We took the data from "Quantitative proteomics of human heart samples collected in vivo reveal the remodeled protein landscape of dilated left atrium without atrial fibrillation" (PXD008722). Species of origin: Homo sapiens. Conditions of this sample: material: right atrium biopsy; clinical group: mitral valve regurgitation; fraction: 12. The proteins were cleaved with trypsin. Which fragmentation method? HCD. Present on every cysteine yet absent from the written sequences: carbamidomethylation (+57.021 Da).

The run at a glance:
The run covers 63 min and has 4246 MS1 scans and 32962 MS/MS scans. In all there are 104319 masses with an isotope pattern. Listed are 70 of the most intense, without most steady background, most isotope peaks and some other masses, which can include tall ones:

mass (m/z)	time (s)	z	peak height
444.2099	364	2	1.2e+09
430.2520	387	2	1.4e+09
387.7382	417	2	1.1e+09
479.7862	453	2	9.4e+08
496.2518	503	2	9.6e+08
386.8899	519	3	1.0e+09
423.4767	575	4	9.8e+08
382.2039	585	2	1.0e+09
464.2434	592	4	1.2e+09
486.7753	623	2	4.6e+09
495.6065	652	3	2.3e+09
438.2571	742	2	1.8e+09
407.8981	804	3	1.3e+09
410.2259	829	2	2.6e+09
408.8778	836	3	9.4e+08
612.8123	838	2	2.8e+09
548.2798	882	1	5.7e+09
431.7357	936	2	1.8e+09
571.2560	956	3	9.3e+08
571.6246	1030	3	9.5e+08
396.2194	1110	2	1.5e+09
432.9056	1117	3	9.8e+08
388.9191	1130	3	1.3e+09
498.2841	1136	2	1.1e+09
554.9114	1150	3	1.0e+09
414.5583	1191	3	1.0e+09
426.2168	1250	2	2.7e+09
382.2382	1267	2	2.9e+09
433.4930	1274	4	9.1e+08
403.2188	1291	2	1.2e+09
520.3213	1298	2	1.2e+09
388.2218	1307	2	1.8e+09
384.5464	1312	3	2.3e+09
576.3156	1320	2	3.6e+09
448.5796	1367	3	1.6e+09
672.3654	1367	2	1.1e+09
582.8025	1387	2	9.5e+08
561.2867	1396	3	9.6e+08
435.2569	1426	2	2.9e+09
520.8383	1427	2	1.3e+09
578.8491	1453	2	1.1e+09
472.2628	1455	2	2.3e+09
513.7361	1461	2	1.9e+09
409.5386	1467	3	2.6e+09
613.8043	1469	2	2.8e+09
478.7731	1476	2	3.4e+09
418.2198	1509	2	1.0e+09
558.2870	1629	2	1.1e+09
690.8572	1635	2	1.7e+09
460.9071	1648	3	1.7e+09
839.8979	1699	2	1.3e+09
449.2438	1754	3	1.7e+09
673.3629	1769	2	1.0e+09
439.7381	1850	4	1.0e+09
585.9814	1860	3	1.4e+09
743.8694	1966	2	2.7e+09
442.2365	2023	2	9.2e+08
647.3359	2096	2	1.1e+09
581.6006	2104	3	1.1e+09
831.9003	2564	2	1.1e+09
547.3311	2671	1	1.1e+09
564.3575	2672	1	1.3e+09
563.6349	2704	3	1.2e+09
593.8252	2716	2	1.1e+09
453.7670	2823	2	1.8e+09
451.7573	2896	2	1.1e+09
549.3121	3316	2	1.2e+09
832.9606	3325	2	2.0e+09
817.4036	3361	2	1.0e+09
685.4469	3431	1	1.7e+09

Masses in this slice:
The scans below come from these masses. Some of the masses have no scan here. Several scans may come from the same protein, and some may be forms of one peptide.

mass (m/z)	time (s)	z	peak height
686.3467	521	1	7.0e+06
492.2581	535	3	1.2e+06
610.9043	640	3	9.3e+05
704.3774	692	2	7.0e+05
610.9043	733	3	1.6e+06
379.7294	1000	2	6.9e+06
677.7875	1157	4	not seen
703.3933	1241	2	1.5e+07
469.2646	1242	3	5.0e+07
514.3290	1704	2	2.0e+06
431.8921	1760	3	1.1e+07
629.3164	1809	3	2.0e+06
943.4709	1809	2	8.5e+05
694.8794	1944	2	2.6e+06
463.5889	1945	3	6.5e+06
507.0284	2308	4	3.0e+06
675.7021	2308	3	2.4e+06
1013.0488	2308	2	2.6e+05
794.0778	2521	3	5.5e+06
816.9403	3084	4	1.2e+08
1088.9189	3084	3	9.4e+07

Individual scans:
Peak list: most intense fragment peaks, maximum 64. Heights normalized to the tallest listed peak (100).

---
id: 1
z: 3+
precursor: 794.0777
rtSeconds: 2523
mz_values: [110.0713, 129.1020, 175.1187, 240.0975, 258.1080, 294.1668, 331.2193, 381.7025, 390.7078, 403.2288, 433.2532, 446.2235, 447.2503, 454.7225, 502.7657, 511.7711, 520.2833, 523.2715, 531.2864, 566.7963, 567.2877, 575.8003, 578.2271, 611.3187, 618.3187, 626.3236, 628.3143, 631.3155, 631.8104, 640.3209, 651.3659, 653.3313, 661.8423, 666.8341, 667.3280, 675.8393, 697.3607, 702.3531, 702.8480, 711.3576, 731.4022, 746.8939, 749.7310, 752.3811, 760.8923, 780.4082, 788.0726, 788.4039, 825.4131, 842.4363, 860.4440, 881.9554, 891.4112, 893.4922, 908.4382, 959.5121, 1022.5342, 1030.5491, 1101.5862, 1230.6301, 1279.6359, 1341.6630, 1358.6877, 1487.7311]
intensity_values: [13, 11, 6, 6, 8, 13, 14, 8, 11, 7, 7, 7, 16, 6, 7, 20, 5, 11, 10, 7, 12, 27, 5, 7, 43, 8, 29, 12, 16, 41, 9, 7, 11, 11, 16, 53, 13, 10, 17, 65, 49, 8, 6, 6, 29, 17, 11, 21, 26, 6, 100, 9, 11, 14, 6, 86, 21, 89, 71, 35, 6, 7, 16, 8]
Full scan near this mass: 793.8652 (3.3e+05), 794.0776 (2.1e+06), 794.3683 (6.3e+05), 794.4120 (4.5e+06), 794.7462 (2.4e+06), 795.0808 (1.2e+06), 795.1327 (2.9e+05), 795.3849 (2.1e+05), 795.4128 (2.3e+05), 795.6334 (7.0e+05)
Peak labels:
| m/z | ion |
|---|---|
| 780.41 | y6 |
| 390.71 | y6^2+ |
| 893.49 | y7 |
| 447.25 | y7^2+ |
| 611.32 | y10^2+ |
| 381.70 | y6-H2O^2+ |
Interpretation: LALCGCKGPLSQEALM[+15.9949]ELFPK as its M+2 isotope - 0.25

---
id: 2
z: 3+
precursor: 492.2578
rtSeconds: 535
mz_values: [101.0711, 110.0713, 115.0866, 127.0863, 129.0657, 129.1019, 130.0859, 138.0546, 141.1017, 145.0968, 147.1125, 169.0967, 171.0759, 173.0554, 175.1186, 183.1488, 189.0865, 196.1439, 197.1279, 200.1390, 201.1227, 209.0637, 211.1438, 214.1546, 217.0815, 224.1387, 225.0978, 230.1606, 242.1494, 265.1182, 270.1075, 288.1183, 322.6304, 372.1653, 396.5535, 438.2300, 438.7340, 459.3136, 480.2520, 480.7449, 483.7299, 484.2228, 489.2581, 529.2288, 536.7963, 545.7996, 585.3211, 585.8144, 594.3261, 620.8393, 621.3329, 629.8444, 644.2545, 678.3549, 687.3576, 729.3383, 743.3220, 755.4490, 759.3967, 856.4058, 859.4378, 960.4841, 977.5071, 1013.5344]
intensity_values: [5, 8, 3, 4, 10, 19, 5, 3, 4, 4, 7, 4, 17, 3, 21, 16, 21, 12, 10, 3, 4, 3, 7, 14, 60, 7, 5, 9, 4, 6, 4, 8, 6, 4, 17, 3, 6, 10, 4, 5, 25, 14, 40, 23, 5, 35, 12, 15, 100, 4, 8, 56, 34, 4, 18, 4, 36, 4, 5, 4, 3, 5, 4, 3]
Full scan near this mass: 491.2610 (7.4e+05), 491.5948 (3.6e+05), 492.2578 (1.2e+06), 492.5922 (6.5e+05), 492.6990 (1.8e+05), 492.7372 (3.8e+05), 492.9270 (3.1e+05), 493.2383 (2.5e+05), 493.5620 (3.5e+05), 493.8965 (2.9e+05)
Peak labels:
| m/z | ion |
|---|---|
| 175.12 | y1 |
| 459.31 | y3 |
| 230.16 | y3^2+ |
| 438.73 | y7^2+ |
| 977.51 | y8 |
| 489.26 | y8^2+ |
| 545.80 | y9^2+ |
| 594.33 | y10^2+ |
| 396.55 | y10^3+ |
| 629.84 | y11^2+ |
| 687.36 | y12^2+ |
| 217.08 | b2 |
| 288.12 | b3 |
| 859.44 | y7-NH3 |
| 960.48 | y8-NH3 |
| 480.74 | y8-NH3^2+ |
| 536.80 | y9-H2O^2+ |
| 585.32 | y10-H2O^2+ |
| 585.81 | y10-NH3^2+ |
| 620.84 | y11-H2O^2+ |
| 621.33 | y11-NH3^2+ |
| 678.35 | y12-H2O^2+ |
| 270.11 | b3-H2O |
| 189.09 | a2 |
| 141.10 | AP-CO internal |
| 169.10 | AP internal |
| 183.15 | PL-CO internal |
| 211.14 | PL internal |
Interpretation: TDAPLTTSNDKRR - 0.99
Probable second peptide in the scan: QLVDGCHR [z=2] - b2 242.15, y4 529.23, y5 644.25, y6 743.32, y7 856.41

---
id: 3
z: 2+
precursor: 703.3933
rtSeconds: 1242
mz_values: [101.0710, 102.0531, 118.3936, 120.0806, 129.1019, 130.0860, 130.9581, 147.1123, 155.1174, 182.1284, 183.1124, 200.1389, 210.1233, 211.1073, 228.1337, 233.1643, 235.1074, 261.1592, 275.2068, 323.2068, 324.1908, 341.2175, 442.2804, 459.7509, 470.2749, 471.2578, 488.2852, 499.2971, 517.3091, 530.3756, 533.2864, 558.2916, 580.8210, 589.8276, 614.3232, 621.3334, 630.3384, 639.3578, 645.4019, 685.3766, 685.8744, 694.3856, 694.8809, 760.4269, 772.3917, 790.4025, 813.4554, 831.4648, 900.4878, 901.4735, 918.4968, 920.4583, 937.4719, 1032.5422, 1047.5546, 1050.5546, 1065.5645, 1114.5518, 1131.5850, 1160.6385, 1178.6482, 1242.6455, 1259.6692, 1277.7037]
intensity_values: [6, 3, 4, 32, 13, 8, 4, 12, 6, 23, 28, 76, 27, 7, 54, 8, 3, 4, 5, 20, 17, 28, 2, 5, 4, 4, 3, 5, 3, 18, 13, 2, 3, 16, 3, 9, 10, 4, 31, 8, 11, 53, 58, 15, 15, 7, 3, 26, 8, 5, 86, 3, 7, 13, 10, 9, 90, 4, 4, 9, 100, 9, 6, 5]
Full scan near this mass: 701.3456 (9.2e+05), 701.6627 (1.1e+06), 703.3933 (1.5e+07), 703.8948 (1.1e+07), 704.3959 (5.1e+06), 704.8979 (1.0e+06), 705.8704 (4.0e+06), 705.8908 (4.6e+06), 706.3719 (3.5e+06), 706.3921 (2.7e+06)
Peak labels:
| m/z | ion |
|---|---|
| 147.11 | y1 |
| 275.21 | y2 |
| 530.38 | y4 |
| 645.40 | y5 |
| 760.43 | y6 |
| 831.46 | y7 |
| 918.50 | y8 |
| 459.75 | y8^2+ |
| 1065.56 | y9 |
| 533.29 | y9^2+ |
| 1178.65 | y10 |
| 589.83 | y10^2+ |
| 639.36 | y11^2+ |
| 228.13 | b2 |
| 341.22 | b3 |
| 488.29 | b4 |
| 1131.59 | b10 |
| 1259.67 | b11 |
| 630.34 | b11^2+ |
| 129.10 | y1-H2O |
| 130.09 | y1-NH3 |
| 813.46 | y7-H2O |
| 900.49 | y8-H2O |
| 901.47 | y8-NH3 |
| 1047.55 | y9-H2O |
| 1160.64 | y10-H2O |
| 580.82 | y10-H2O^2+ |
| 210.12 | b2-H2O |
| 211.11 | b2-NH3 |
| 323.21 | b3-H2O |
| 324.19 | b3-NH3 |
| 470.27 | b4-H2O |
| 471.26 | b4-NH3 |
| 558.29 | b5-NH3 |
| 1114.55 | b10-NH3 |
| 1242.65 | b11-NH3 |
| 621.33 | b11-H2O^2+ |
| 101.07 | a1 |
| 200.14 | a2 |
| 694.39 | prec-H2O^2+ |
| 694.88 | prec-NH3^2+ |
| 233.16 | LF-CO internal |
| 235.11 | FS internal |
| 261.16 | LF internal |
| 499.30 | DRVK internal |
| 120.08 | imm F |
Interpretation: QVLFSADDRVKK - 0.99

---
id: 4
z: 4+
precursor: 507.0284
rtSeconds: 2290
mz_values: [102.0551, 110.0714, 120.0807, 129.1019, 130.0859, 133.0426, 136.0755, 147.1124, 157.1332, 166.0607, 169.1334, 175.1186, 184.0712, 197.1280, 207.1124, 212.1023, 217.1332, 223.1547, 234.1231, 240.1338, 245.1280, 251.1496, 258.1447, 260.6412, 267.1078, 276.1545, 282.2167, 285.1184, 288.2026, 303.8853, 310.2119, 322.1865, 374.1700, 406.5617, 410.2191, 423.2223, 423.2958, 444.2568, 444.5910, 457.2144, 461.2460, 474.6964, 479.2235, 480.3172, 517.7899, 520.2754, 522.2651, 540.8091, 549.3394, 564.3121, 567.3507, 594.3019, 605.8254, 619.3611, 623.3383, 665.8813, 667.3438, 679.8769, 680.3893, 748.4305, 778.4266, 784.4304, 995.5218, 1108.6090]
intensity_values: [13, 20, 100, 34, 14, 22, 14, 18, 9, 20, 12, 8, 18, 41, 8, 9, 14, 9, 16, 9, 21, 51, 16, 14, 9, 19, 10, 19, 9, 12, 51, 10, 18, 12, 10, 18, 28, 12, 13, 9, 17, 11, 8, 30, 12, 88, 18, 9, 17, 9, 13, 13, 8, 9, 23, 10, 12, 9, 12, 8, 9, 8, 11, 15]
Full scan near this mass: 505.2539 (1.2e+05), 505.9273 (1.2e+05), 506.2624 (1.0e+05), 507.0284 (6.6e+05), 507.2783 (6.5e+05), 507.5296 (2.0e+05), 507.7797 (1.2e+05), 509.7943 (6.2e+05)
Peak labels:
| m/z | ion |
|---|---|
| 147.11 | y1 |
| 276.15 | y2 |
| 423.22 | y3 |
| 520.28 | y4 |
| 260.64 | y4^2+ |
| 667.34 | y5 |
| 251.15 | b2 |
| 322.19 | b3 |
| 522.27 | b5 |
| 517.79 | b9^2+ |
| 623.34 | b11^2+ |
| 679.88 | b12^2+ |
| 129.10 | y1-H2O |
| 130.09 | y1-NH3 |
| 258.14 | y2-H2O |
| 223.15 | a2 |
| 374.17 | PFE internal |
| 102.06 | imm E |
| 110.07 | imm H |
| 120.08 | imm F |
Interpretation: LHAEAIKRDPNLFPFEK - 0.99

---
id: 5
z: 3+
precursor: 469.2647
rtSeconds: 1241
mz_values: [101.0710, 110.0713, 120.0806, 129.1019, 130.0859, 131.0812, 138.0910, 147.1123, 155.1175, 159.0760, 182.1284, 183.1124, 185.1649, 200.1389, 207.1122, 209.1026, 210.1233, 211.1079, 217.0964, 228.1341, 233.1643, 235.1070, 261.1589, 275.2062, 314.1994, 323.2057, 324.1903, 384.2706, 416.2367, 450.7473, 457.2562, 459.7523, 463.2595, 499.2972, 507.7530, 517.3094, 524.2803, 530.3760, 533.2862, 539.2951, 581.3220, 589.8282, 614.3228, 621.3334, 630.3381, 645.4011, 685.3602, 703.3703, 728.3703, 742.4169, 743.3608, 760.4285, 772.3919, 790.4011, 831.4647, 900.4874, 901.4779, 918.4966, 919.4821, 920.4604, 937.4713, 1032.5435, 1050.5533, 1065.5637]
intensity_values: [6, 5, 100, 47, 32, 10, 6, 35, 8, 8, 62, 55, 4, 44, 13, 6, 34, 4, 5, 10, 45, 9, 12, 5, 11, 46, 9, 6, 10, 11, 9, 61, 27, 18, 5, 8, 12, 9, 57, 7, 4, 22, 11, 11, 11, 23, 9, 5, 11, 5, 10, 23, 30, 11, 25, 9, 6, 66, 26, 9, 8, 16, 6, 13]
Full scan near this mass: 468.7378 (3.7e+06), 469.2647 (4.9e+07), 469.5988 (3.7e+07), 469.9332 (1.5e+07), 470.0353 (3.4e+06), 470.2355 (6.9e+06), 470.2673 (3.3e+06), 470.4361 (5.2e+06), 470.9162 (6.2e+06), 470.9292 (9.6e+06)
Same neutral mass as scan 3, at another charge and at about the same time. The peaks in common include scan 3's y5, y6, y7, y8, y8^2+, y9, y9^2+ and y10^2+.
Peak labels:
| m/z | ion |
|---|---|
| 147.11 | y1 |
| 275.21 | y2 |
| 530.38 | y4 |
| 645.40 | y5 |
| 323.21 | y5^2+ |
| 760.43 | y6 |
| 831.46 | y7 |
| 416.24 | y7^2+ |
| 918.50 | y8 |
| 459.75 | y8^2+ |
| 1065.56 | y9 |
| 533.29 | y9^2+ |
| 589.83 | y10^2+ |
| 228.13 | b2 |
| 630.34 | b11^2+ |
| 129.10 | y1-H2O |
| 130.09 | y1-NH3 |
| 314.20 | y5-H2O^2+ |
| 742.42 | y6-H2O |
| 900.49 | y8-H2O |
| 901.48 | y8-NH3 |
| 450.75 | y8-H2O^2+ |
| 524.28 | y9-H2O^2+ |
| 210.12 | b2-H2O |
| 211.11 | b2-NH3 |
| 324.19 | b3-NH3 |
| 507.75 | b9-H2O^2+ |
| 621.33 | b11-H2O^2+ |
| 101.07 | a1 |
| 200.14 | a2 |
| 463.26 | prec-H2O^3+ |
| 131.08 | SA-CO internal |
| 159.08 | SA internal |
| 207.11 | FS-CO internal |
| 217.10 | FS-H2O internal |
| 233.16 | LF-CO internal |
| 235.11 | FS internal |
| 261.16 | LF internal |
| 384.27 | RVK internal |
| 499.30 | DRVK internal |
| 120.08 | imm F |
Interpretation: QVLFSADDRVKK - 0.99

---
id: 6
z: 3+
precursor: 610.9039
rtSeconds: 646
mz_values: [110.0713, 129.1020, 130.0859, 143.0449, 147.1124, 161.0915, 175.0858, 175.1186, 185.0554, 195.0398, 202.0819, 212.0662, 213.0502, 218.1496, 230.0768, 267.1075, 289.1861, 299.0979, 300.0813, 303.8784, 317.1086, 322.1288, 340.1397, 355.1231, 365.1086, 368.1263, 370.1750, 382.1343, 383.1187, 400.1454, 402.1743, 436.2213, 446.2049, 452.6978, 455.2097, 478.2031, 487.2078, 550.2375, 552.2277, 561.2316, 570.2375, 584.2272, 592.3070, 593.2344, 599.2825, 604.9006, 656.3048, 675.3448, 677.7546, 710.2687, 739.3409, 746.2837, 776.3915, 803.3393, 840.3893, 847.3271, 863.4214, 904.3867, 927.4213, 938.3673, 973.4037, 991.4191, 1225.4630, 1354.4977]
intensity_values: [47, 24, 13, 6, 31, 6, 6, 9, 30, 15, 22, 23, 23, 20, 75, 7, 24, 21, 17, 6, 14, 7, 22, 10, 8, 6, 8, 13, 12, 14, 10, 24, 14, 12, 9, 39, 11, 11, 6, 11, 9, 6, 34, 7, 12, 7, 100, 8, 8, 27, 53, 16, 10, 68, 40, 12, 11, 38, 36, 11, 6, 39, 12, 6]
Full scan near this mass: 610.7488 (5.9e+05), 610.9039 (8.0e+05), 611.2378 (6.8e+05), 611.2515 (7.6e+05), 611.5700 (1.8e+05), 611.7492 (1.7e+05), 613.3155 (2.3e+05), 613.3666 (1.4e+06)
Peak labels:
| m/z | ion |
|---|---|
| 175.12 | y1 |
| 550.24 | y4 |
| 710.27 | y5 |
| 847.33 | y6 |
| 1225.46 | y9 |
| 1354.50 | y10 |
| 677.75 | y10^2+ |
| 746.28 | y11^2+ |
| 340.14 | b2 |
| 267.11 | y4-NH3^2+ |
| 322.13 | b2-H2O |
| 604.90 | prec-H2O^3+ |
| 110.07 | imm H |
Interpretation: HW[+15.9949]HEACFHCSQCR - 0.70

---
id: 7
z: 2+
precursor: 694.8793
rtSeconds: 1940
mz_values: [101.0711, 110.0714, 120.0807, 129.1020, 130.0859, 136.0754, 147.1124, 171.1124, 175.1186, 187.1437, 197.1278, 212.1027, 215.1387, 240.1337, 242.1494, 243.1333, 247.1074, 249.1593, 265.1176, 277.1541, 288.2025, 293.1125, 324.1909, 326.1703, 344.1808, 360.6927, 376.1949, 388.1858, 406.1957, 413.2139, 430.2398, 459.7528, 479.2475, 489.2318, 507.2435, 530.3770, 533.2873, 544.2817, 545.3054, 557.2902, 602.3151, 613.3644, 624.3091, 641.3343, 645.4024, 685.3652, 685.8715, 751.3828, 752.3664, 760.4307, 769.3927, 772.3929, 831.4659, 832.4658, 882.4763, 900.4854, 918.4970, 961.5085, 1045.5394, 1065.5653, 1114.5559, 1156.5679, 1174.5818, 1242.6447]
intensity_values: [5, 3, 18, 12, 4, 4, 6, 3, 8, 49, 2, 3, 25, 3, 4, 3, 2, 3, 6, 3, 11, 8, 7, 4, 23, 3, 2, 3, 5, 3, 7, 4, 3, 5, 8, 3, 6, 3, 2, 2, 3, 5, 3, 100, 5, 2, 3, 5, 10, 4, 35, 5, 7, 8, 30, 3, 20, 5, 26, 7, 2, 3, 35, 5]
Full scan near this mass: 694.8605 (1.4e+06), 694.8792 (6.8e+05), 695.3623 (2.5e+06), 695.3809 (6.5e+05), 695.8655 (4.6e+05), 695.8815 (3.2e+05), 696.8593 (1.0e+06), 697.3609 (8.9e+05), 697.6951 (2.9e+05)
Relative to scan 3, the neutral mass is about 17.03 Da lighter. Recurring here: scan 3's y4, y5, y6, y7, y8, y8^2+, y9 and y9^2+. Moved by the same mass: scan 3's b3 to 324.19, b10 to 1114.56, b11 to 1242.64.
Peak labels:
| m/z | ion |
|---|---|
| 147.11 | y1 |
| 530.38 | y4 |
| 645.40 | y5 |
| 760.43 | y6 |
| 831.47 | y7 |
| 918.50 | y8 |
| 459.75 | y8^2+ |
| 1065.57 | y9 |
| 533.29 | y9^2+ |
| 324.19 | b3 |
| 1114.56 | b10 |
| 1242.64 | b11 |
| 129.10 | y1-H2O |
| 130.09 | y1-NH3 |
| 900.49 | y8-H2O |
| 685.87 | prec-H2O^2+ |
| 101.07 | imm Q |
| 120.08 | imm F |
| 832.47 | y7 13C |
Interpretation: [-17.0265]-QVLFSADDRVKK - 0.99

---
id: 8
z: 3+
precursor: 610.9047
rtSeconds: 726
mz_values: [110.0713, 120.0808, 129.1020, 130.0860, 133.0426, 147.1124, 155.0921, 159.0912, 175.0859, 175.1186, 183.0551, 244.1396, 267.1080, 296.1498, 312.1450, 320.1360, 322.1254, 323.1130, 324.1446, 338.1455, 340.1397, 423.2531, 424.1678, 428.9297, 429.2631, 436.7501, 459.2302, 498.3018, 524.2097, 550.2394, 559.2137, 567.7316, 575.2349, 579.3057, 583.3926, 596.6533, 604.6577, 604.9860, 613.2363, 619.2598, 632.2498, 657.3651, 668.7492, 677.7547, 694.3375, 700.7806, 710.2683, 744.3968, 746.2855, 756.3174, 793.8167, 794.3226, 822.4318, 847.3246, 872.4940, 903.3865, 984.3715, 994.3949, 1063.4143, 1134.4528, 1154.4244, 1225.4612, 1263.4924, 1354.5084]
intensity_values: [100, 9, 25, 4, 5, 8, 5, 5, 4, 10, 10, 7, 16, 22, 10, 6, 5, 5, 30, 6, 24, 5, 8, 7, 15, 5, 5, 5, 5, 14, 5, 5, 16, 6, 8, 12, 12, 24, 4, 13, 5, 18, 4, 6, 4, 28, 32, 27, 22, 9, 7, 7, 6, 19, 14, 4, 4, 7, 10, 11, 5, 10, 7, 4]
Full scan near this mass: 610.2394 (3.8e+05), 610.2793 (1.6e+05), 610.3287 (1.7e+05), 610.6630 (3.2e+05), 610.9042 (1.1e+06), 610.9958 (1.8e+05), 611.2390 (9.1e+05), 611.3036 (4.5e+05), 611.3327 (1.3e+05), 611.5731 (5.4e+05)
Peak labels:
| m/z | ion |
|---|---|
| 175.12 | y1 |
| 550.24 | y4 |
| 710.27 | y5 |
| 847.32 | y6 |
| 424.17 | y6^2+ |
| 994.39 | y7 |
| 1154.42 | y8 |
| 1225.46 | y9 |
| 613.24 | y9^2+ |
| 1354.51 | y10 |
| 677.75 | y10^2+ |
| 746.29 | y11^2+ |
| 340.14 | b2 |
| 984.37 | b7 |
| 267.11 | y4-NH3^2+ |
| 668.75 | y10-H2O^2+ |
| 322.13 | b2-H2O |
| 312.15 | a2 |
| 320.14 | HEA-H2O internal |
| 338.15 | HEA internal |
| 110.07 | imm H |
| 120.08 | imm F |
| 133.04 | imm C(cam) |
| 159.09 | imm W |
Interpretation: HW[+15.9949]HEACFHCSQCR - 0.70

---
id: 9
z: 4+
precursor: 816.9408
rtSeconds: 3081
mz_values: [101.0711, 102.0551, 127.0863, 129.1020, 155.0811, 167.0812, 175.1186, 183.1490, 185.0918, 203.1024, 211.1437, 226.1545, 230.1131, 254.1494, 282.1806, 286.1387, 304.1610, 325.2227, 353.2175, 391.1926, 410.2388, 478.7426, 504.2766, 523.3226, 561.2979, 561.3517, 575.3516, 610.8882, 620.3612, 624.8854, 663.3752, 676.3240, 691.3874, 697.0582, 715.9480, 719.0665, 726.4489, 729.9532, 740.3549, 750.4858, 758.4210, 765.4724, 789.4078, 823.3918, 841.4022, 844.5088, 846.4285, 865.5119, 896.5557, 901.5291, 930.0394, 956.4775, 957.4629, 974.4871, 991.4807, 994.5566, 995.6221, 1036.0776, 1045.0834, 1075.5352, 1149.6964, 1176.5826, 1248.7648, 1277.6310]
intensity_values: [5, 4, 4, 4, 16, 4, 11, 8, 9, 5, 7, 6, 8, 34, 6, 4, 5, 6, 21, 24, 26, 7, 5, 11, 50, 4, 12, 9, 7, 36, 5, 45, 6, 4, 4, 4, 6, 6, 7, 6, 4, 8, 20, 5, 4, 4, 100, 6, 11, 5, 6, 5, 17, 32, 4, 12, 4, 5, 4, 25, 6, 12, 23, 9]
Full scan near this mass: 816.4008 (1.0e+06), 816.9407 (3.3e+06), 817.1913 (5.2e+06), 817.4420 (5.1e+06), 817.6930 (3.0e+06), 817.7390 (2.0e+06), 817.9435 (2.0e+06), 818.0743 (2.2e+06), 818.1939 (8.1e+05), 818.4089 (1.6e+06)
Peak labels: no assignments
Interpretation: no confident match

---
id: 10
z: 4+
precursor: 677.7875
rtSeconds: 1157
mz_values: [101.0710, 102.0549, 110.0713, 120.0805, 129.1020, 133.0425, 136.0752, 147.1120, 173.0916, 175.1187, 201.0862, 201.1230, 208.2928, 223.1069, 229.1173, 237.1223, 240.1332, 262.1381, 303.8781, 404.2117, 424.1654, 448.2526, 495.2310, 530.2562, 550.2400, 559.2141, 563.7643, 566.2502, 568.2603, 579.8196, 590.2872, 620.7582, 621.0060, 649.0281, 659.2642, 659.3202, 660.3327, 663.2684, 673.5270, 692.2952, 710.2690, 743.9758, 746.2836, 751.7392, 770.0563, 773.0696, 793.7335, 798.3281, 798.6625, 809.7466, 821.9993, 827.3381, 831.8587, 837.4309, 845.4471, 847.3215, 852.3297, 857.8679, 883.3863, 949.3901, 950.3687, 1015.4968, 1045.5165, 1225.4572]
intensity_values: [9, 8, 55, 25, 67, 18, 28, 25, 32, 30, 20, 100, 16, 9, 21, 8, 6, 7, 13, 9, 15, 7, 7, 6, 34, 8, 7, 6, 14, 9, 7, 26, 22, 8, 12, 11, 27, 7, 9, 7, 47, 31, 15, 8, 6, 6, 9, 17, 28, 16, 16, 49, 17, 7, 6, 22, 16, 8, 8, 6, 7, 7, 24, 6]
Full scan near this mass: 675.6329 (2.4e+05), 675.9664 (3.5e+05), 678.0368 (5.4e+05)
Peak labels:
| m/z | ion |
|---|---|
| 175.12 | y1 |
| 550.24 | y4 |
| 710.27 | y5 |
| 847.32 | y6 |
| 424.17 | y6^2+ |
| 1225.46 | y9 |
| 746.28 | y11^2+ |
| 743.98 | y16^3+ |
| 798.33 | y17^3+ |
| 827.34 | y18^3+ |
| 620.76 | y18^4+ |
| 649.03 | y19^4+ |
| 229.12 | b2 |
| 1015.50 | b8 |
| 495.23 | b11^3+ |
| 857.87 | b13^2+ |
| 590.29 | b5-NH3 |
| 201.12 | a2 |
| 673.53 | prec-NH3^4+ |
| 173.09 | EA-CO internal |
| 201.09 | EA internal |
| 101.07 | imm Q |
| 102.05 | imm E |
| 110.07 | imm H |
| 120.08 | imm F |
| 133.04 | imm C(cam) |
| 136.08 | imm Y |
| 621.01 | y18^4+ 13C |
| 798.66 | y17^3+ 13C |
Interpretation: DLSYKDRHW[+15.9949]HEACFHCSQCR - 0.70

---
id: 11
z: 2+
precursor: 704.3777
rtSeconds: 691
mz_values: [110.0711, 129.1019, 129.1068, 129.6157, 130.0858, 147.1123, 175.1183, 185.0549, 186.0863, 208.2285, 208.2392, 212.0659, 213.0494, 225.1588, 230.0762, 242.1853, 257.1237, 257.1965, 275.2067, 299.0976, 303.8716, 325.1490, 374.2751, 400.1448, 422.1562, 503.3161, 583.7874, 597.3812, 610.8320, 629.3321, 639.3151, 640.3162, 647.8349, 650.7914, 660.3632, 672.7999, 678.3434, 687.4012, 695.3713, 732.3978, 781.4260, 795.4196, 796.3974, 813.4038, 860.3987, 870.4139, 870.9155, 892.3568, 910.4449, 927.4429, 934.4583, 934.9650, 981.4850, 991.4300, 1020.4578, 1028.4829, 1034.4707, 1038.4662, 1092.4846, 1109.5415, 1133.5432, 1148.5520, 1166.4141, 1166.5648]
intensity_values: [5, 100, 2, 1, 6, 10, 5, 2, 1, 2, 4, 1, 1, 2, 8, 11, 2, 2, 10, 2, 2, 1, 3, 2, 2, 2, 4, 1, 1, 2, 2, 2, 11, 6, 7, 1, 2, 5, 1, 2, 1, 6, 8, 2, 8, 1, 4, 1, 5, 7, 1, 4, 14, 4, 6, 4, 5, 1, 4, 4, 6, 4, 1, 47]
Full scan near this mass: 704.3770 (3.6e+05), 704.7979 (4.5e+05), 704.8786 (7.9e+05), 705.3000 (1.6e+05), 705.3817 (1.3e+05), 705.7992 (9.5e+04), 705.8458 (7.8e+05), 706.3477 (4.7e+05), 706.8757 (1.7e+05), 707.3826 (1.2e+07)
Peak labels:
| m/z | ion |
|---|---|
| 147.11 | y1 |
| 275.21 | y2 |
| 374.28 | y3 |
| 503.32 | y4 |
| 795.42 | y6 |
| 910.44 | y7 |
| 981.49 | y8 |
| 1109.54 | y9 |
| 1166.56 | y10 |
| 583.79 | y10^2+ |
| 647.83 | y11^2+ |
| 242.19 | b2 |
| 1034.47 | b9 |
| 1133.54 | b10 |
| 129.10 | y1-H2O |
| 130.09 | y1-NH3 |
| 257.20 | y2-H2O |
| 1148.55 | y10-H2O |
| 639.32 | y11-NH3^2+ |
| 225.16 | b2-NH3 |
| 695.37 | prec-H2O^2+ |
| 257.12 | GQA internal |
| 422.16 | YEE internal |
Interpretation: LKGQADYEEVKK - 0.99

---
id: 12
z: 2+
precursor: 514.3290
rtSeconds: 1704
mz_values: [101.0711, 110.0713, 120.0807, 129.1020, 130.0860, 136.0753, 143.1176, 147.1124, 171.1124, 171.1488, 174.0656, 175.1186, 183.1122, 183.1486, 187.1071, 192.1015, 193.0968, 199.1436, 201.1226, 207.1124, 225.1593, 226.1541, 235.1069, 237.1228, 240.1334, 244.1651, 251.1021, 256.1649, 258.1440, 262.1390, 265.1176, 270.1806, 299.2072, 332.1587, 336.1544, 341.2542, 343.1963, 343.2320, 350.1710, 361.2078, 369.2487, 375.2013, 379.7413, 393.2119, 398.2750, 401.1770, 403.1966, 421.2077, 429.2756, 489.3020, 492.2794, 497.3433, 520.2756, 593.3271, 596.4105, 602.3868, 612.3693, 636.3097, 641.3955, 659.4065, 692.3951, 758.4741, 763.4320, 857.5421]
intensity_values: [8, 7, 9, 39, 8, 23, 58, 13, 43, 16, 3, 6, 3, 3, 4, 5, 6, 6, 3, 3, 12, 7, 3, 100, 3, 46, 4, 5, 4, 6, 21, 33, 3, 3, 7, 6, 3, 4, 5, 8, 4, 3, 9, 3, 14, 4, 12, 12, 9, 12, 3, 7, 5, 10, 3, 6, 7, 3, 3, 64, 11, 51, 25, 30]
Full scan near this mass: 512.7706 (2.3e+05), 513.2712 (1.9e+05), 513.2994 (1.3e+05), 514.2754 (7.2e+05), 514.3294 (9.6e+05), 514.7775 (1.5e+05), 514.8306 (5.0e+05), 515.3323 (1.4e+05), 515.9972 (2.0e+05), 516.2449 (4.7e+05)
Peak labels:
| m/z | ion |
|---|---|
| 147.11 | y1 |
| 262.14 | y2 |
| 361.21 | y3 |
| 489.30 | y4 |
| 602.39 | y5 |
| 659.41 | y6 |
| 758.47 | y7 |
| 379.74 | y7^2+ |
| 857.54 | y8 |
| 429.28 | y8^2+ |
| 171.11 | b2 |
| 270.18 | b3 |
| 369.25 | b4 |
| 129.10 | y1-H2O |
| 130.09 | y1-NH3 |
| 343.20 | y3-H2O |
| 641.40 | y6-H2O |
| 143.12 | a2 |
| 341.25 | a4 |
| 171.15 | VV-CO internal |
| 199.14 | VV internal |
| 256.16 | VVG internal |
| 299.21 | GIK internal |
| 398.28 | VGIK internal |
Interpretation: GIVVGIKVDK - 0.99
Probable second peptide in the scan: TYAVSYVPK [z=2] - y2 244.17, b2 265.12, b3 336.15, y3 343.23, y5 593.33, y6 692.40, y7 763.43

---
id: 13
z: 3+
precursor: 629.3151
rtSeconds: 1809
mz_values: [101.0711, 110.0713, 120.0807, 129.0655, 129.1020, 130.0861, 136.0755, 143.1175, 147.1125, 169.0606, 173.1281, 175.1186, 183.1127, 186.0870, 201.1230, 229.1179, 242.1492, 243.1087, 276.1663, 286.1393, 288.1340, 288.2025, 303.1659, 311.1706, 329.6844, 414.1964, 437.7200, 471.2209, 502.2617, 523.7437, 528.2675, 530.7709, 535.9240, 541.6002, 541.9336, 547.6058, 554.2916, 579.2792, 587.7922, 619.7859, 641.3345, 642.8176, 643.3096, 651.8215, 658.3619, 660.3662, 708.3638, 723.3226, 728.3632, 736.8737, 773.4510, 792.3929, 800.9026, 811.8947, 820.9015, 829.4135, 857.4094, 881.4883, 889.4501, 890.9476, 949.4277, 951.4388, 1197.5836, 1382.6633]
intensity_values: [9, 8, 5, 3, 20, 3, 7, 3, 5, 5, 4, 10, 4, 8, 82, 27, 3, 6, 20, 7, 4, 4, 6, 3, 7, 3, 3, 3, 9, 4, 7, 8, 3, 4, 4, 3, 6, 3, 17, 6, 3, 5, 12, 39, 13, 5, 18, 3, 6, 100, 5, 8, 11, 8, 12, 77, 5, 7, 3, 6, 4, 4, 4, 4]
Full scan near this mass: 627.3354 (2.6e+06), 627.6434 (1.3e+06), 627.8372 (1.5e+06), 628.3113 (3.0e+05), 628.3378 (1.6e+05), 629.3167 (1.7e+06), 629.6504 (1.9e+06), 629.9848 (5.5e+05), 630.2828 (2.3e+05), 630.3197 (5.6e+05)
Peak labels:
| m/z | ion |
|---|---|
| 175.12 | y1 |
| 276.17 | y2 |
| 502.26 | y4 |
| 658.36 | y5 |
| 329.68 | y5^2+ |
| 437.72 | y7^2+ |
| 530.77 | y9^2+ |
| 587.79 | y10^2+ |
| 651.82 | y11^2+ |
| 708.36 | y12^2+ |
| 736.87 | y13^2+ |
| 800.90 | y14^2+ |
| 829.41 | y15^2+ |
| 229.12 | b2 |
| 286.14 | b3 |
| 414.20 | b4 |
| 471.22 | b5 |
| 641.33 | y5-NH3 |
| 857.41 | y7-NH3 |
| 579.28 | y10-NH3^2+ |
| 642.82 | y11-H2O^2+ |
| 643.31 | y11-NH3^2+ |
| 728.36 | y13-NH3^2+ |
| 792.39 | y14-NH3^2+ |
| 820.90 | y15-NH3^2+ |
| 201.12 | a2 |
| 186.09 | GQ internal |
| 242.15 | IQ internal |
| 243.11 | QN internal |
| 101.07 | imm Q |
Interpretation: DLGQGIQNSVTDRPETR - 0.99

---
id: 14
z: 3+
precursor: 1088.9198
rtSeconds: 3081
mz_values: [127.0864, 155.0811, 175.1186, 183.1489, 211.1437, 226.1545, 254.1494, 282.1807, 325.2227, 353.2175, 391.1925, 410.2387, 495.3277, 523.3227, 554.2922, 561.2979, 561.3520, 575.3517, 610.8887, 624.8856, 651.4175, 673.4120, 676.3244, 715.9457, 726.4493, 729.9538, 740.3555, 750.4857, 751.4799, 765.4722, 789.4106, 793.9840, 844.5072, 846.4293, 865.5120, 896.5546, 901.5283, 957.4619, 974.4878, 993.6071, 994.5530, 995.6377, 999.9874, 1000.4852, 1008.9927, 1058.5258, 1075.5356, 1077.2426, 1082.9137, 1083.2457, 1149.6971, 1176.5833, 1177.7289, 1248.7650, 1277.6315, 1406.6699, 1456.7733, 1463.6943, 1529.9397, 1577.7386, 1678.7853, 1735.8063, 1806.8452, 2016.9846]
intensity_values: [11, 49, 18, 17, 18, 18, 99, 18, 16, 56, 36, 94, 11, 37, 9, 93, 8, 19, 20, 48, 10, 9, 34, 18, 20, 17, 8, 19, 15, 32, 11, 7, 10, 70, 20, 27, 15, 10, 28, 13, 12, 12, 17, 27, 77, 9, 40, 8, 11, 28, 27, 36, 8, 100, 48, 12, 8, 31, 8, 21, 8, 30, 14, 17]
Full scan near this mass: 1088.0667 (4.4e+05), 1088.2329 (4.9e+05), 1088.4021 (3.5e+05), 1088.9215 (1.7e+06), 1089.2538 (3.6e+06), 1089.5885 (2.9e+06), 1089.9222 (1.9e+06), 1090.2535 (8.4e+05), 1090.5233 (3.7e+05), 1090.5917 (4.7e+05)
Peak labels: no assignments
Interpretation: no reliable match

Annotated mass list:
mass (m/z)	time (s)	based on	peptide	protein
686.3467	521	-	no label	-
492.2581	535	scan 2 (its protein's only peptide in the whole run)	TDAPLTTSNDKRR	PDZD2 (rests on one peptide)
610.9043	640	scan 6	HW[+15.9949]HEACFHCSQCR (uncertain)	FHL2, if the peptide is right
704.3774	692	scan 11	LKGQADYEEVKK	CUX1
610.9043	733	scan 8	HW[+15.9949]HEACFHCSQCR (uncertain)	FHL2, if the peptide is right
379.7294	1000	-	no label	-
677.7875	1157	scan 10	DLSYKDRHW[+15.9949]HEACFHCSQCR (uncertain)	FHL2, if the peptide is right
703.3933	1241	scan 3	QVLFSADDRVKK	ALDOC
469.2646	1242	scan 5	QVLFSADDRVKK	ALDOC
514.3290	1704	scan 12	GIVVGIKVDK	ALDOC
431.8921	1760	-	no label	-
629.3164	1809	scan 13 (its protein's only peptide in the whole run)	DLGQGIQNSVTDRPETR	RSC1A1 (rests on one peptide)
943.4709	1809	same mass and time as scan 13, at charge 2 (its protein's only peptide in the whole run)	DLGQGIQNSVTDRPETR	RSC1A1 (rests on one peptide)
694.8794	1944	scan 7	[-17.0265]-QVLFSADDRVKK	ALDOC
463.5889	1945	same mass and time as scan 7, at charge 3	[-17.0265]-QVLFSADDRVKK	ALDOC
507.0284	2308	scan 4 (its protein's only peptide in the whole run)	LHAEAIKRDPNLFPFEK	MRPL40 (rests on one peptide)
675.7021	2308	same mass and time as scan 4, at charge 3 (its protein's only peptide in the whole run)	LHAEAIKRDPNLFPFEK	MRPL40 (rests on one peptide)
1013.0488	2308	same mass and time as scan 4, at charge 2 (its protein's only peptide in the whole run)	LHAEAIKRDPNLFPFEK	MRPL40 (rests on one peptide)
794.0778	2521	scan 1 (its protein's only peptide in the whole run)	LALCGCKGPLSQEALM[+15.9949]ELFPK as its M+2 isotope (only a guess)	UTP20, if the peptide is right (rests on one peptide)
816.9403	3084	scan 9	no label	-
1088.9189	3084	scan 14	no label	-

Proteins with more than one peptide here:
- Scans 3, 5, 7 and 12: 2 peptides of Fructose-bisphosphate aldolase C (ALDOC, P09972). These scans cover residues 61-72 and 102-111 of its 364 residues.